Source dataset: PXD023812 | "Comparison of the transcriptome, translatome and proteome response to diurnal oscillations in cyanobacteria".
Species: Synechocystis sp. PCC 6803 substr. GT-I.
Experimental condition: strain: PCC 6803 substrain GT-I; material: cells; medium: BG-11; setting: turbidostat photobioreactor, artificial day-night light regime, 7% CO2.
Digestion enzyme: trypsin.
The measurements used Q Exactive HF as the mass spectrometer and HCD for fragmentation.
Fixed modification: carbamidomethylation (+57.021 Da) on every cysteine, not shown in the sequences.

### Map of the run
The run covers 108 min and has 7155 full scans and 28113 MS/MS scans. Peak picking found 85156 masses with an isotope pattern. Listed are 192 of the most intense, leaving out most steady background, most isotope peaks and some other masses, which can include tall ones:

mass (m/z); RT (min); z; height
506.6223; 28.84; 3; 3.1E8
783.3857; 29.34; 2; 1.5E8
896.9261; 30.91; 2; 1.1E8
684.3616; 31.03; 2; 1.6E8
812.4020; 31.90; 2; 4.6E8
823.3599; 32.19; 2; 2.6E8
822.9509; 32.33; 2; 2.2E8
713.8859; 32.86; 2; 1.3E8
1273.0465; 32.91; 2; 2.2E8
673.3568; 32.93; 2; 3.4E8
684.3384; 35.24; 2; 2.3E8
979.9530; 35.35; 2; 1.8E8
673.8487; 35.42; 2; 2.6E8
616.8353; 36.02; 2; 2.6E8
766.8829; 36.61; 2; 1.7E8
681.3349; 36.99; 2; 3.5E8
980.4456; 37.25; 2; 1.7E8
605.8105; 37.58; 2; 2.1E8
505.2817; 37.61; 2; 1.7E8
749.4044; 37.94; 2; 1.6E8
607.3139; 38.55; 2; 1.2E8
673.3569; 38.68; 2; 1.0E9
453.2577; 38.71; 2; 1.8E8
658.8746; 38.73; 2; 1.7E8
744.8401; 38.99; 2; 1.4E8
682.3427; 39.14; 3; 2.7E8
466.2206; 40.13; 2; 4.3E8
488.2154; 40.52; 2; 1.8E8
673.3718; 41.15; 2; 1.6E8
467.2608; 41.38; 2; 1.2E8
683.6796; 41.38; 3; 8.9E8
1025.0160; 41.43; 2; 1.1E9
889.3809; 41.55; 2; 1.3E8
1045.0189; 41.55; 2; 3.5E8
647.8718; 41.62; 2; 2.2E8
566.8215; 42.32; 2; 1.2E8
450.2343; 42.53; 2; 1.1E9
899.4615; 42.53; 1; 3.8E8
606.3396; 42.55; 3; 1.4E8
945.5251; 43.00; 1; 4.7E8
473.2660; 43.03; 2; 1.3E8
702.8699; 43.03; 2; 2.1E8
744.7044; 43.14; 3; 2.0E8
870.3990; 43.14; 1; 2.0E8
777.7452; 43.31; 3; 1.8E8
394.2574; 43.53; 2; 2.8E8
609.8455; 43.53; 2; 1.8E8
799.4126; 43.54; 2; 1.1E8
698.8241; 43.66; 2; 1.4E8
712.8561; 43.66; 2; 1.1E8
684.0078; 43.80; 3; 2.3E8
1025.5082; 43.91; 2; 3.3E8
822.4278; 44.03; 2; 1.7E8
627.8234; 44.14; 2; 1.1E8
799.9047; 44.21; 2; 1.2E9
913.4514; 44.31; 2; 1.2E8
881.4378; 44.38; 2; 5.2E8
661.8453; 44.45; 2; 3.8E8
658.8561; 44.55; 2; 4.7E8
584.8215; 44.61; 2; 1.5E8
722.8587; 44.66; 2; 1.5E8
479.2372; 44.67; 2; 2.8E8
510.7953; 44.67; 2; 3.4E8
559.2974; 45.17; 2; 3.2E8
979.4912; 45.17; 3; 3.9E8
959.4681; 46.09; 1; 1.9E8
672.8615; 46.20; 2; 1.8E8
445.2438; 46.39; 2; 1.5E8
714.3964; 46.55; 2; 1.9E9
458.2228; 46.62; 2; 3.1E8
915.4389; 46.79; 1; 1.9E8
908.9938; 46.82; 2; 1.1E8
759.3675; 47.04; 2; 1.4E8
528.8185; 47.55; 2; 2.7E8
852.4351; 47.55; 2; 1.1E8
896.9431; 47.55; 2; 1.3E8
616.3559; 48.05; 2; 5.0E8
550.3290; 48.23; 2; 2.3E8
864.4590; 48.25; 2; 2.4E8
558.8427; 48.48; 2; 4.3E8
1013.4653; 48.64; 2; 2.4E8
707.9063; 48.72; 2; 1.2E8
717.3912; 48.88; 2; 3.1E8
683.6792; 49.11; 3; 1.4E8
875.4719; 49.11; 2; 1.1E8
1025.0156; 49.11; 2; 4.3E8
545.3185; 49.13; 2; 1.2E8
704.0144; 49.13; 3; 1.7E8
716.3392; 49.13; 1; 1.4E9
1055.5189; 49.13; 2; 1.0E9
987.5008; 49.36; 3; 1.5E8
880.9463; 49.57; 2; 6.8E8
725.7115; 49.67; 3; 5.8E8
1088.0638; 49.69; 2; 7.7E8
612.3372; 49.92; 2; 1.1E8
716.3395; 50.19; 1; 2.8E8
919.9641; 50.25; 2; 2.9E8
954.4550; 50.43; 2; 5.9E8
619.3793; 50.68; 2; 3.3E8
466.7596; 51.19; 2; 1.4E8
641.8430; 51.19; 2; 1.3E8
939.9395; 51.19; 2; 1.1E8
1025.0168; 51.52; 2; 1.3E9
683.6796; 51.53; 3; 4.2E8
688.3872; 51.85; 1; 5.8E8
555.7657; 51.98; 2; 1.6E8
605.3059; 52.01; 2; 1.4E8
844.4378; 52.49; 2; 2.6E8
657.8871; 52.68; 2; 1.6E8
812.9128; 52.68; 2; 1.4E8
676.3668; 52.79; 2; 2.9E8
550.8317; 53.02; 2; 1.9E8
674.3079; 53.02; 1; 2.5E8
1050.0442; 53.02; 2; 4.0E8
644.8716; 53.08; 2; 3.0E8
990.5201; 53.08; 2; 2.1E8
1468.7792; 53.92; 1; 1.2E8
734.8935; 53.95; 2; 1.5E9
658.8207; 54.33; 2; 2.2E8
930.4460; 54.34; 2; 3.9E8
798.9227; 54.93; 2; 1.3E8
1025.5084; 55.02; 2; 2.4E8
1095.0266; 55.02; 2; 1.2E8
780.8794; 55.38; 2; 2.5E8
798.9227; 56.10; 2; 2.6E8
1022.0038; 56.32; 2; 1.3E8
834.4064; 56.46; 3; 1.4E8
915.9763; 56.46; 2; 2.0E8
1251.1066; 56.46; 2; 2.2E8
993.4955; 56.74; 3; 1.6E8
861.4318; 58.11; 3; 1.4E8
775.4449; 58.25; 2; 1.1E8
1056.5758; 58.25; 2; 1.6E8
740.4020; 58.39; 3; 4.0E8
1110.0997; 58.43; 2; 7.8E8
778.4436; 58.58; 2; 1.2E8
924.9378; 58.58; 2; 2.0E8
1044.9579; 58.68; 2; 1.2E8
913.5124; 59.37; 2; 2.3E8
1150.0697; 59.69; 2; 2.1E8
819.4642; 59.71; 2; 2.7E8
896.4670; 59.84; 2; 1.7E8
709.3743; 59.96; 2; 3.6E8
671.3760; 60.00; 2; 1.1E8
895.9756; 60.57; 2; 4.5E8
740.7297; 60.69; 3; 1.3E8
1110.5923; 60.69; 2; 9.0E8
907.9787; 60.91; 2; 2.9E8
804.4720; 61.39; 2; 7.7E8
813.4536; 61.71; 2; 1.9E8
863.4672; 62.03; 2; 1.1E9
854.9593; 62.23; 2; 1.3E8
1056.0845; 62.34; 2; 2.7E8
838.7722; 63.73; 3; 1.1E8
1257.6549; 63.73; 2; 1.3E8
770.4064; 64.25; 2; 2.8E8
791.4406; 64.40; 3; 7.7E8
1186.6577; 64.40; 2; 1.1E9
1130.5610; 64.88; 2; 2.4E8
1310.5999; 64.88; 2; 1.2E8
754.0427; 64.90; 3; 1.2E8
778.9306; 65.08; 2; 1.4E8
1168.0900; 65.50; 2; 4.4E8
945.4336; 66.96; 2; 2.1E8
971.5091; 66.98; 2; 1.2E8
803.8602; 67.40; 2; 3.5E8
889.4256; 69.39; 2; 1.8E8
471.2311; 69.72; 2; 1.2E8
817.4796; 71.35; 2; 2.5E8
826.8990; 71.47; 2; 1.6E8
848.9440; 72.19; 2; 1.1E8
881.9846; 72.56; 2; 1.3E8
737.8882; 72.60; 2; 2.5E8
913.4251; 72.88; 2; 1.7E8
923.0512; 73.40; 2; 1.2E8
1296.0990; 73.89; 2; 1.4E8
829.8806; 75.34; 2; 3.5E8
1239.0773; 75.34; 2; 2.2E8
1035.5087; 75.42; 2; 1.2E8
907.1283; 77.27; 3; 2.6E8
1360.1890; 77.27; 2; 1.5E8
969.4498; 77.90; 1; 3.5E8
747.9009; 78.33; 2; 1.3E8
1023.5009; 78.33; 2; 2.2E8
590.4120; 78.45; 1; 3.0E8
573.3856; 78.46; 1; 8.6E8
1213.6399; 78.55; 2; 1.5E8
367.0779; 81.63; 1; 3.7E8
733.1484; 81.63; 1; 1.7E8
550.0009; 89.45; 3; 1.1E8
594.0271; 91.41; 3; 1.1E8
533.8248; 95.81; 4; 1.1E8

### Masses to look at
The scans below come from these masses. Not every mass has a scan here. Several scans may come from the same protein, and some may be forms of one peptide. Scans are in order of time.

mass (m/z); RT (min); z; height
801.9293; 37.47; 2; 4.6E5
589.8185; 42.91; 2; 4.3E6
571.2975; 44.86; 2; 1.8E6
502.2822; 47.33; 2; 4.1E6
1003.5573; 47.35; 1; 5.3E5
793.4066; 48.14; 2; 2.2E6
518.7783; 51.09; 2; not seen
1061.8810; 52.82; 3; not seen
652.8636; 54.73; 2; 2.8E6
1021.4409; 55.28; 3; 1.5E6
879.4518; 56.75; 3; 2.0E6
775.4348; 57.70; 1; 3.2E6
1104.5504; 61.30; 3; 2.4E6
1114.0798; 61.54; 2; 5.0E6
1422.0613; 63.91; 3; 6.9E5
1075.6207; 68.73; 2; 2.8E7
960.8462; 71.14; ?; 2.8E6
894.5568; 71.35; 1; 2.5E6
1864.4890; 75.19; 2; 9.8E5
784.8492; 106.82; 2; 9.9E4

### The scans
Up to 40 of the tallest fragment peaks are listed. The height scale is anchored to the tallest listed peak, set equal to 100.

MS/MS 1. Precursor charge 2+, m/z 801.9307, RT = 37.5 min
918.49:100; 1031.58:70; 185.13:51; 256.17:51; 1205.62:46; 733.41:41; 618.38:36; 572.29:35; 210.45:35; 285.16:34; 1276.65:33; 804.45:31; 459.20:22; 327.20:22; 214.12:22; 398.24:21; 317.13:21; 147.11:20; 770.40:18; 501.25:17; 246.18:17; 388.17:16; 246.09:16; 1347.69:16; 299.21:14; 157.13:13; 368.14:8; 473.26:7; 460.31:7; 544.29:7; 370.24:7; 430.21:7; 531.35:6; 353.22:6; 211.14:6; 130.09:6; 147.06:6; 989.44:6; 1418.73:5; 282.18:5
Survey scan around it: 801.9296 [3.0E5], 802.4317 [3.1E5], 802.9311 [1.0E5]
Rank 1: IAAAAM[Oxidation]INANS[Formyl]ATIVK (prob. 40%)
Peaks accounted for: 130.09 [y1-NH3], 147.11 [y1], 157.13 [a2], 185.13 [b2], 214.12 [int AAA], 246.18 [y2], 256.17 [b3], 285.16 [int AAAA], 299.21 [a4], 327.20 [b4], 370.24 [a5], 398.24 [b5], 460.31 [y4], 473.26 [y9²⁺], 531.35 [y5], 1205.62 [y11], 1276.65 [y12], 1347.69 [y13], 1418.73 [y14]

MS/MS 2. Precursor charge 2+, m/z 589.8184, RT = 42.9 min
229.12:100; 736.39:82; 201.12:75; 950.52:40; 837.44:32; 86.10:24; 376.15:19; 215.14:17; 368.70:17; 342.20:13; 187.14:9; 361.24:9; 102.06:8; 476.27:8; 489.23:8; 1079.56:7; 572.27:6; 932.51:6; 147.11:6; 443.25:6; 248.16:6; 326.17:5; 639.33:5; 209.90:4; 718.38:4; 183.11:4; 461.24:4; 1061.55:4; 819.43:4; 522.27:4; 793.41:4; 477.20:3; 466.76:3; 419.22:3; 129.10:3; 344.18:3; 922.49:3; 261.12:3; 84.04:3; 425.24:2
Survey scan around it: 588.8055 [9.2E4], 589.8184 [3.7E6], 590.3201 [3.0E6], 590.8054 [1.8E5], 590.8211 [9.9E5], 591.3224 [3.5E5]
Rank 1: VELTPYDLTK (prob. 99%)
Peaks accounted for: 84.04 [imm E-H2O], 86.10 [imm L/I], 102.06 [imm E], 129.10 [y1-H2O], 147.11 [y1], 187.14 [int LT-CO], 201.12 [a2], 215.14 [int LT], 229.12 [b2], 248.16 [y2], 261.12 [int PY], 326.17 [int ELT-H2O], 342.20 [b3], 344.18 [int ELT], 361.24 [y3], 368.70 [y6²⁺], 376.15 [int PYD], 419.22 [y7²⁺], 425.24 [b4-H2O], 443.25 [b4], 466.76 [y8-H2O²⁺], 476.27 [y4], 477.20 [int TPYD], 489.23 [int PYDL], 639.33 [y5], 718.38 [y6-H2O], 736.39 [y6], 819.43 [y7-H2O], 837.44 [y7], 932.51 [y8-H2O], 950.52 [y8], 1061.55 [y9-H2O], 1079.56 [y9]

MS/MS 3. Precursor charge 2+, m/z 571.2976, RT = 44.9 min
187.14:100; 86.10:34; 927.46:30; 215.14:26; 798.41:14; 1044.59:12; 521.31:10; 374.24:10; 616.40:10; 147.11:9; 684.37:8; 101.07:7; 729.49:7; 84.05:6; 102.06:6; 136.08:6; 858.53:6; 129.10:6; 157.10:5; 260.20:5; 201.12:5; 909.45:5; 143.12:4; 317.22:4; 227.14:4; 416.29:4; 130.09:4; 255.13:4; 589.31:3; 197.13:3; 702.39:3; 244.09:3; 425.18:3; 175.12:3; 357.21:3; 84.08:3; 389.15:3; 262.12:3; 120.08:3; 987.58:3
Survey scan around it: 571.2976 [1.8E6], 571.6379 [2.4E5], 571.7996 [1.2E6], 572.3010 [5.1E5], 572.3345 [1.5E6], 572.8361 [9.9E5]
Rank 1: TLENYFNIK (prob. 99%)
Peaks accounted for: 84.05 [imm E-H2O], 84.08 [imm K-NH3], 86.10 [imm L/I], 102.06 [imm E], 120.08 [imm F], 129.10 [y1-H2O], 130.09 [y1-NH3], 136.08 [imm Y], 147.11 [y1], 187.14 [a2], 197.13 [b2-H2O], 215.14 [b2], 244.09 [int EN], 260.20 [y2], 262.12 [int FN], 357.21 [y3-NH3], 374.24 [y3], 425.18 [int NYF], 521.31 [y4], 684.37 [y5], 798.41 [y6], 909.45 [y7-H2O], 927.46 [y7]

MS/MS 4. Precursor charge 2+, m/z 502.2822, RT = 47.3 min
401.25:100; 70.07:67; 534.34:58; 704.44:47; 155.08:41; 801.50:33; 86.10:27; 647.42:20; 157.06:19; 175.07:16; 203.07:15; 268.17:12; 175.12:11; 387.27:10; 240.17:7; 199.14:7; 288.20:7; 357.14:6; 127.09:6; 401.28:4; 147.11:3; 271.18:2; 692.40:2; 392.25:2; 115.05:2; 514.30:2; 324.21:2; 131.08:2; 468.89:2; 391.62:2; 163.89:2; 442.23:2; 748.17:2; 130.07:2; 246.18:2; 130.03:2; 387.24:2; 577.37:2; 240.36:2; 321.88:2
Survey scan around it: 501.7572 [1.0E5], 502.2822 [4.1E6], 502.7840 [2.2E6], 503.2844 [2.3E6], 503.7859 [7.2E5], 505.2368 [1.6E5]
Rank 1: SDPGIFVLR (prob. 99%)
Peaks accounted for: 70.07 [imm P], 86.10 [imm L/I], 127.09 [int PG-CO], 155.08 [int PG], 175.07 [a2], 175.12 [y1], 203.07 [b2], 268.17 [int PGI], 271.18 [y2-NH3], 288.20 [y2], 324.21 [y5²⁺], 357.14 [b4], 387.27 [y3], 401.25 [y7²⁺], 514.30 [int PGIFV], 534.34 [y4], 647.42 [y5], 704.44 [y6], 801.50 [y7]

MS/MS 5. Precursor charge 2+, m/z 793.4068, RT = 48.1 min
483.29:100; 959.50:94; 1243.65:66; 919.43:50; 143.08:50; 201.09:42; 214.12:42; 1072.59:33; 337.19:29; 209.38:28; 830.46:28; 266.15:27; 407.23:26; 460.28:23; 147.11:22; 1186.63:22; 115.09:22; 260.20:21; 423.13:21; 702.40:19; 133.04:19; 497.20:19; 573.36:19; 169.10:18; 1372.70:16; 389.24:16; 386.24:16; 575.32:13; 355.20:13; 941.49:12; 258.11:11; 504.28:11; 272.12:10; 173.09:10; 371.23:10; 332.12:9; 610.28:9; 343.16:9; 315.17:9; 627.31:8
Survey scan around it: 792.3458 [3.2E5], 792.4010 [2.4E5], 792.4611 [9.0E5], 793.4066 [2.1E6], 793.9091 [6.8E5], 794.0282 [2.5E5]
Rank 1: AAAEGNIEQELAELK (prob. 99%)
Peaks accounted for: 115.09 [a2], 143.08 [b2], 147.11 [y1], 173.09 [int AE-CO], 201.09 [int AE], 214.12 [b3], 258.11 [int EQ], 260.20 [y2], 272.12 [int AAE], 315.17 [a4], 343.16 [b4], 371.23 [y3-H2O], 389.24 [y3], 460.28 [y4], 497.20 [b6-NH3], 573.36 [y5], 610.28 [b7-NH3], 627.31 [b7], 702.40 [y6], 830.46 [y7], 941.49 [y8-H2O], 959.50 [y8], 1072.59 [y9], 1186.63 [y10], 1243.65 [y11], 1372.70 [y12]

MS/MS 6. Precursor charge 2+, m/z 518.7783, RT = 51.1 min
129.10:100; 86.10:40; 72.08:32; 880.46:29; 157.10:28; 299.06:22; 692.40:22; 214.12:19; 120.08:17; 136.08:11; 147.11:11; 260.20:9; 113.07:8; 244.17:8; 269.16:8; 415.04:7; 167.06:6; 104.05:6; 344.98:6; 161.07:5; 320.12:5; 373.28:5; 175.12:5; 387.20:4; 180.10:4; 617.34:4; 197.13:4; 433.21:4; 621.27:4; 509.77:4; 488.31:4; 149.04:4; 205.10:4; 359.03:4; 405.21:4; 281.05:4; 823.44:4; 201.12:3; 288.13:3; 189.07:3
Rank 1: GVGMGFDILK (prob. 99%)
Peaks accounted for: 72.08 [imm V], 86.10 [imm L/I], 104.05 [imm M], 120.08 [imm F], 129.10 [a2], 147.11 [y1], 157.10 [b2], 161.07 [int GM-CO], 189.07 [int GM], 205.10 [int GF], 214.12 [b3], 260.20 [y2], 320.12 [int GFD], 373.28 [y3], 433.21 [int GFDI], 488.31 [y4], 509.77 [precursor-H2O²⁺], 692.40 [y6], 823.44 [y7], 880.46 [y8]

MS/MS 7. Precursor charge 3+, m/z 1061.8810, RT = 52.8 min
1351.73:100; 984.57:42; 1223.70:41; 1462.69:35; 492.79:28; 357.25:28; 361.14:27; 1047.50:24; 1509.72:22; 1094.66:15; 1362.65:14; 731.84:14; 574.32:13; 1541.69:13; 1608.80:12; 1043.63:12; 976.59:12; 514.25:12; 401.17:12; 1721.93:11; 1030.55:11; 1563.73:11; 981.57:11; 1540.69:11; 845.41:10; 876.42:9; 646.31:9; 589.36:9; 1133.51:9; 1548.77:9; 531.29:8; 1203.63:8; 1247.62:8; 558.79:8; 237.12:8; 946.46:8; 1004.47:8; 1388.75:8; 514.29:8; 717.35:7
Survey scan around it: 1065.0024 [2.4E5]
Rank 1: ILELRDGIAIEPASAATPSSN[Deamidated]SSPEKLESSL (prob. 50%)
Peaks accounted for: 401.17 [int SSPE], 731.84 [y14²⁺], 981.57 [b9], 1094.66 [b10], 1223.70 [b11], 1462.69 [y14], 1563.73 [y15], 1721.93 [b17]

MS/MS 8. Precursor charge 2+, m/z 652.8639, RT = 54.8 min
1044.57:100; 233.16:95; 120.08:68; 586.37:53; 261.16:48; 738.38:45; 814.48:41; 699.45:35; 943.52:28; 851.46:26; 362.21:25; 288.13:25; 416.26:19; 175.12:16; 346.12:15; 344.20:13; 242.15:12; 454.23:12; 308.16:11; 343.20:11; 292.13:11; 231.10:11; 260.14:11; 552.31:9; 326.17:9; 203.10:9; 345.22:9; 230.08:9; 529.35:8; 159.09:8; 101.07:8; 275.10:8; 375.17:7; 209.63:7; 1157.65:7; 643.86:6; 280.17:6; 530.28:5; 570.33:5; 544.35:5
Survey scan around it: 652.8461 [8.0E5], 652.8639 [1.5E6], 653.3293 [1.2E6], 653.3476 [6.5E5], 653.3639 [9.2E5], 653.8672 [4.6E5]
Rank 1: FLTEDLGIAGLR (prob. 99%)
Peaks accounted for: 120.08 [imm F], 175.12 [y1], 203.10 [int TE-CO], 231.10 [int TE], 233.16 [a2], 242.15 [int GIA], 261.16 [b2], 344.20 [b3-H2O], 345.22 [y3], 346.12 [int TED], 362.21 [b3], 416.26 [y4], 529.35 [y5], 570.33 [y11-H2O²⁺], 586.37 [y6], 643.86 [precursor-H2O²⁺], 699.45 [y7], 814.48 [y8], 943.52 [y9], 1044.57 [y10], 1157.65 [y11]

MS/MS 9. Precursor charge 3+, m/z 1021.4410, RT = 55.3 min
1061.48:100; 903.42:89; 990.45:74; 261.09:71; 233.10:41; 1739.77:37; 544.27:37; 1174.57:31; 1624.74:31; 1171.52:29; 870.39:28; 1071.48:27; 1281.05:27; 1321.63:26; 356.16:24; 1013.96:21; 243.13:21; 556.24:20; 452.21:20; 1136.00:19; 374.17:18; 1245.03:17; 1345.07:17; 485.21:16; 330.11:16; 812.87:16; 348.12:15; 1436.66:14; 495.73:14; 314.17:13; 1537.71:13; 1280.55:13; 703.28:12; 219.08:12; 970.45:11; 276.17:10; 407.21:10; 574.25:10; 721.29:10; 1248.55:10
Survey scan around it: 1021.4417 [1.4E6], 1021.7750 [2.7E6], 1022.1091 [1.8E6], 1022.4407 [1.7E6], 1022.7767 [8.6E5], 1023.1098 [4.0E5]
Rank 1: EMIEAM[Oxidation]AEDSSLN[Deamidated]STDFIASPFDHMTR (prob. 99%)
Peaks accounted for: 219.08 [int AM[Oxidation]], 233.10 [a2], 243.13 [int IE], 261.09 [b2], 276.17 [y2], 314.17 [int IEA], 330.11 [int EAM[Oxidation]-H2O], 348.12 [int EAM[Oxidation]], 356.16 [b3-H2O], 374.17 [b3], 407.21 [y3], 452.21 [y7²⁺], 485.21 [b4-H2O], 495.73 [y8²⁺], 544.27 [y4], 556.24 [b5-H2O], 574.25 [b5], 703.28 [b6-H2O], 721.29 [b6], 812.87 [y14²⁺], 870.39 [y15²⁺], 903.42 [y7], 970.45 [y17²⁺], 990.45 [y8], 1013.96 [y18²⁺], 1061.48 [y9], 1071.48 [y19²⁺], 1136.00 [y20²⁺], 1171.52 [y21²⁺], 1174.57 [y10], 1245.03 [y22²⁺], 1248.55 [y23-CH4SO²⁺], 1280.55 [y23²⁺], 1281.05 [y23²⁺+i], 1321.63 [y11], 1345.07 [y24²⁺], 1436.66 [y12], 1537.71 [y13], 1624.74 [y14], 1739.77 [y15]

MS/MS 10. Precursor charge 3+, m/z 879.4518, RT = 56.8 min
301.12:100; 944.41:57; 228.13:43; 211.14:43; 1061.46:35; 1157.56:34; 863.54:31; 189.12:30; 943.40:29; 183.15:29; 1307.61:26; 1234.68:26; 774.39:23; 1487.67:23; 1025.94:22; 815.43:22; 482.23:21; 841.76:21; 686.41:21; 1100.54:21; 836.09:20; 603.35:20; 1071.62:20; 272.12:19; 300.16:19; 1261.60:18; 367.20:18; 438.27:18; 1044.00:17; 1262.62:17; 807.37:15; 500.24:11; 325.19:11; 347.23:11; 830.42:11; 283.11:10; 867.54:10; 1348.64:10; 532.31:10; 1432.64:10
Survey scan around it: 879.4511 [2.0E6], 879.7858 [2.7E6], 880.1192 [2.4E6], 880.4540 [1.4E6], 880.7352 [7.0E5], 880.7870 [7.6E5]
Rank 1: LPLNLCLVLDHSGSMDGQPLETVK (prob. 90%)
Peaks accounted for: 183.15 [a2], 211.14 [b2], 347.23 [y3], 438.27 [b4], 686.41 [y6], 841.76 [y23³⁺], 1100.54 [y10-NH3], 1261.60 [y12], 1348.64 [y13]

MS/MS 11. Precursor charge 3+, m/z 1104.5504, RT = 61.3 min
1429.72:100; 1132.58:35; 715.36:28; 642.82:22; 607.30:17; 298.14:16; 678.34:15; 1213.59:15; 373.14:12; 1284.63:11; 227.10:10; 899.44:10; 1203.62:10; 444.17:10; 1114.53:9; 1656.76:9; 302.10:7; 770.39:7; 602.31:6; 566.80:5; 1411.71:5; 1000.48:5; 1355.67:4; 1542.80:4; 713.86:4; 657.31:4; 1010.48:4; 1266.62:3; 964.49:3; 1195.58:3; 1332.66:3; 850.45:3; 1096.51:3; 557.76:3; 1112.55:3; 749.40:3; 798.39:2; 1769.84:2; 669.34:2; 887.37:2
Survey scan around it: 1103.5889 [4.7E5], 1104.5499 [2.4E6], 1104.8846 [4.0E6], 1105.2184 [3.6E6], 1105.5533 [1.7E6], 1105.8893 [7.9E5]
Rank 1: TPETDLLETNVAAADDLIPEAPANTTLDTTAK (prob. 90%); alternatively PTETDLLETNVAAADDLIPEAPANTTLDTTAK (prob. 10%)
Fragments explained for the first candidate: 227.10 [int PE], 298.14 [int PEA], 302.10 [int ADD], 373.14 [int AADD], 566.80 [y11²⁺], 602.31 [y12²⁺], 657.31 [b6], 669.34 [int PETDLL], 715.36 [y14²⁺], 749.40 [y7], 770.39 [b7], 850.45 [y8], 899.44 [b8], 964.49 [y9], 1000.48 [b9], 1096.51 [b10-H2O], 1114.53 [b10], 1132.58 [y11], 1195.58 [b11-H2O], 1203.62 [y12], 1213.59 [b11], 1266.62 [b12-H2O], 1284.63 [b12], 1332.66 [y13], 1355.67 [b13], 1411.71 [y14-H2O], 1429.72 [y14], 1542.80 [y15], 1656.76 [b16], 1769.84 [b17]

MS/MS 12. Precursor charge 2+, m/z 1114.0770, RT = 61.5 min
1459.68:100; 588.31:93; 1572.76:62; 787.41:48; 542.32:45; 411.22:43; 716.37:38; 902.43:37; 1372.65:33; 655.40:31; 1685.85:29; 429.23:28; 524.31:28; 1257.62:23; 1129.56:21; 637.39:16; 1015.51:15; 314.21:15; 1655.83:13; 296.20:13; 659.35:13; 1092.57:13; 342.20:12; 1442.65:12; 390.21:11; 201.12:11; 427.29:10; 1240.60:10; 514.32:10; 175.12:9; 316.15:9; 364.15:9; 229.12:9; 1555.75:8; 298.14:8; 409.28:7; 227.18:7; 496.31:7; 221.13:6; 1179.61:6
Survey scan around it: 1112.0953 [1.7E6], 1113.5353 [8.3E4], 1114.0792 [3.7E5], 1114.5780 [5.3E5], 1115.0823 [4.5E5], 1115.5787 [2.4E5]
Rank 1: IDLSLLLSDQNLDAGAPTSQR (prob. 99%)
Peaks accounted for: 175.12 [y1], 201.12 [a2], 227.18 [int LL], 229.12 [b2], 298.14 [int DLS-H2O], 314.21 [a3], 316.15 [int DLS], 342.20 [b3], 390.21 [y3], 411.22 [b4-H2O], 427.29 [int LSLL], 429.23 [b4], 514.32 [a5], 524.31 [b5-H2O], 542.32 [b5], 588.31 [y5], 637.39 [b6-H2O], 655.40 [b6], 659.35 [y6], 716.37 [y7], 787.41 [y8], 902.43 [y9], 1015.51 [y10], 1129.56 [y11], 1240.60 [y12-NH3], 1257.62 [y12], 1372.65 [y13], 1442.65 [y14-NH3], 1459.68 [y14], 1555.75 [y15-NH3], 1572.76 [y15], 1685.85 [y16]

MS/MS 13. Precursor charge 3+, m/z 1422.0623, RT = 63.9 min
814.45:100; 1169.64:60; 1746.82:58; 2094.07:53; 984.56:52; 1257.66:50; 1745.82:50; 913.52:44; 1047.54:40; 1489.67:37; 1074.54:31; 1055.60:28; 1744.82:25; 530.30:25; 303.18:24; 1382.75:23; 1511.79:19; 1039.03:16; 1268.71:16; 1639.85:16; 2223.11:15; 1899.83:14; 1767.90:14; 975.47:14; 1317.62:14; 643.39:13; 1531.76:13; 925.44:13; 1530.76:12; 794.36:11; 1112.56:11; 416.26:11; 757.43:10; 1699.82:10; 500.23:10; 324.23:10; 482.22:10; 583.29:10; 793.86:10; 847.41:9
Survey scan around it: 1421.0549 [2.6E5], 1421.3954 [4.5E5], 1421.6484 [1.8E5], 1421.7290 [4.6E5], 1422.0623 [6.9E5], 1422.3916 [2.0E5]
Rank 1: IYAQWGQQVNEGDPILLLEPTQQQENVNAAVGNLNIQR via the M+3 peak (prob. 99%)
Peaks accounted for: 303.18 [y2], 324.23 [int PIL], 416.26 [y3], 530.30 [y4], 583.29 [int PTQQQ], 643.39 [y5], 757.43 [y6], 814.45 [y7], 847.41 [b7], 913.52 [y8], 975.47 [b8], 984.56 [y9], 1039.03 [y19-NH3²⁺], 1047.54 [y19²⁺], 1055.60 [y10], 1074.54 [b9], 1169.64 [y11], 1268.71 [y12], 1317.62 [b11], 1382.75 [y13], 1489.67 [b13], 1511.79 [y14], 1639.85 [y15], 1699.82 [b15], 1767.90 [y16], 2094.07 [y19], 2223.11 [y20]

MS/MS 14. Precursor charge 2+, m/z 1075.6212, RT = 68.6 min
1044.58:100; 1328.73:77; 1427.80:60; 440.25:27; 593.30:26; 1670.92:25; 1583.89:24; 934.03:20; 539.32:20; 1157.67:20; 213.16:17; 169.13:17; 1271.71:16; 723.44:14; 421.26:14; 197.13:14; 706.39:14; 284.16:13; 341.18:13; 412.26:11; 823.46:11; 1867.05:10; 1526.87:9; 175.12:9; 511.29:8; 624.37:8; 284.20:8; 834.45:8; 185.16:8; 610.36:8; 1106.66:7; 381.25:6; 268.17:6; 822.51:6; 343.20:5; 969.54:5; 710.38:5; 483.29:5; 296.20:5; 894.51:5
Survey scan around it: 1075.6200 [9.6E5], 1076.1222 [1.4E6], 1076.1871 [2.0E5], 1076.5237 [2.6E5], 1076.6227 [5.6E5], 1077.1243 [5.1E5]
Rank 1: VLAPVSGVVGNLPLQIGDFVR (prob. 99%)
Peaks accounted for: 169.13 [int PV-CO], 175.12 [y1], 185.16 [a2], 197.13 [int PV], 213.16 [b2], 268.17 [int APV], 284.16 [int PVS], 284.20 [b3], 341.18 [int PVSG], 343.20 [int VSGV], 381.25 [b4], 412.26 [int LQIG], 421.26 [y3], 440.25 [int PVSGV], 539.32 [int PVSGVV], 593.30 [y5], 624.37 [b7], 706.39 [y6], 723.44 [b8], 822.51 [b9], 834.45 [y7], 934.03 [y18²⁺], 969.54 [y19²⁺], 1044.58 [y9], 1106.66 [b12], 1157.67 [y10], 1271.71 [y11], 1328.73 [y12], 1427.80 [y13], 1526.87 [y14], 1583.89 [y15], 1670.92 [y16], 1867.05 [y18]

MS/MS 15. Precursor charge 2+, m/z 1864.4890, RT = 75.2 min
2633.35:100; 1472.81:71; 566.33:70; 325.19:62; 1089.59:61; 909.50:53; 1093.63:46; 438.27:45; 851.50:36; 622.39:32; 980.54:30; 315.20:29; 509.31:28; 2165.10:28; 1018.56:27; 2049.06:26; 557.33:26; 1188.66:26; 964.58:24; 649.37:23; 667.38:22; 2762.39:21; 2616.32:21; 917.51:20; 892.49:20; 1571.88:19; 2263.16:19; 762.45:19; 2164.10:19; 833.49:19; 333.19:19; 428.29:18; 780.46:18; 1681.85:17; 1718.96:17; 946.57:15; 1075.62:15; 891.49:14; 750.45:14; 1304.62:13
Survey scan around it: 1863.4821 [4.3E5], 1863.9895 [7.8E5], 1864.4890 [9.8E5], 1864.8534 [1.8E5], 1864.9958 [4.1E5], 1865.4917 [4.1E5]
Rank 1: AIPVQLQTLEPSSVVDSNEFVGNLVATNFVELAPK via the M+2 peak (prob. 99%)
Peaks accounted for: 315.20 [y3], 325.19 [int PVQ], 428.29 [y4], 438.27 [int IPVQ], 509.31 [b5], 557.33 [y5], 566.33 [int PVQLQ], 622.39 [b6], 667.38 [int PVQLQT], 750.45 [b7], 833.49 [b8-H2O], 851.50 [b8], 917.51 [y8], 946.57 [b9-H2O], 964.58 [b9], 1018.56 [y9], 1075.62 [b10-H2O], 1089.59 [y10], 1093.63 [b10], 1188.66 [y11], 1472.81 [y14], 1571.88 [y15], 1718.96 [y16], 2049.06 [y19], 2164.10 [y20], 2165.10 [y20+i], 2263.16 [y21], 2616.32 [y25-NH3], 2633.35 [y25], 2762.39 [y26]

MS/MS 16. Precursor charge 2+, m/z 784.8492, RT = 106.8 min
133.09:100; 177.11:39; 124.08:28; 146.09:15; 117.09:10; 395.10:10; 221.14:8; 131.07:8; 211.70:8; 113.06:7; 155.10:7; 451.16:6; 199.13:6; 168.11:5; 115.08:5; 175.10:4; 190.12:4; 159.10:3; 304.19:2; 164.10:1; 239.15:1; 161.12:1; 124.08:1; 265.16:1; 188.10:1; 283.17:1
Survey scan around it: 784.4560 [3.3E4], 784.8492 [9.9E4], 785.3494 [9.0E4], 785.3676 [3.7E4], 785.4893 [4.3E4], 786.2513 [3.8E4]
Rank 1: no confident match

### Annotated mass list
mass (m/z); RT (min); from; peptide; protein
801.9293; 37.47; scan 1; IAAAAM[Oxidation]INANS[Formyl]ATIVK (only a guess); apcF, if the peptide is right
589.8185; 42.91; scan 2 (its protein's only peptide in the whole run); VELTPYDLTK; infA (rests on one peptide)
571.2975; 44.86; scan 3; TLENYFNIK; murD
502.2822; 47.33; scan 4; SDPGIFVLR; Sll0518 protein (Q55466)
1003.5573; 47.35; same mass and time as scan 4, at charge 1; SDPGIFVLR; Sll0518 protein (Q55466)
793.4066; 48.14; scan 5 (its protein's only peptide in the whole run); AAAEGNIEQELAELK; Sll0176 protein (Q55554) (rests on one peptide)
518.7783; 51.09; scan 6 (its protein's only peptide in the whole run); GVGMGFDILK; Slr6051 protein (Q6YRV3) (rests on one peptide)
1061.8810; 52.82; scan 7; ILELRDGIAIEPASAATPSSN[Deamidated]SSPEKLESSL (only a guess); Sll0180 protein (Q55776), if the peptide is right
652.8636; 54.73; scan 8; FLTEDLGIAGLR; rfbC
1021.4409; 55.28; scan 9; EMIEAM[Oxidation]AEDSSLN[Deamidated]STDFIASPFDHMTR; apcF
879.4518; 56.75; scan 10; LPLNLCLVLDHSGSMDGQPLETVK; sll0103
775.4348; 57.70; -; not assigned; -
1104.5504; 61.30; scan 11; TPETDLLETNVAAADDLIPEAPANTTLDTTAK; Sll0518 protein (Q55466)
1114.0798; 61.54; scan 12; IDLSLLLSDQNLDAGAPTSQR; sll0103
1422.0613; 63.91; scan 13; IYAQWGQQVNEGDPILLLEPTQQQENVNAAVGNLNIQR via the M+3 peak; Sll0180 protein (Q55776)
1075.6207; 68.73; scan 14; VLAPVSGVVGNLPLQIGDFVR; Sll0180 protein (Q55776)
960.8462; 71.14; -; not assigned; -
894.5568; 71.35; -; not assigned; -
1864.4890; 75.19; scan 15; AIPVQLQTLEPSSVVDSNEFVGNLVATNFVELAPK via the M+2 peak; Sll0180 protein (Q55776)
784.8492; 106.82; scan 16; not assigned; -

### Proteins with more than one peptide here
- Scans 4 and 11: 2 peptides of Sll0518 protein (sll0518, Q55466). These scans cover residues 53-84 and 161-169 of its 385 residues.
- Scans 10 and 12: 2 peptides of Uncharacterized protein sll0103 (sll0103, Q55874). These scans cover residues 3-23 and 40-63 of its 420 residues.
- Scans 13, 14 and 15: 3 peptides of Sll0180 protein (sll0180, Q55776). These scans cover residues 36-70, 78-115 and 287-307 of its 501 residues. Scan 7 may belong here too.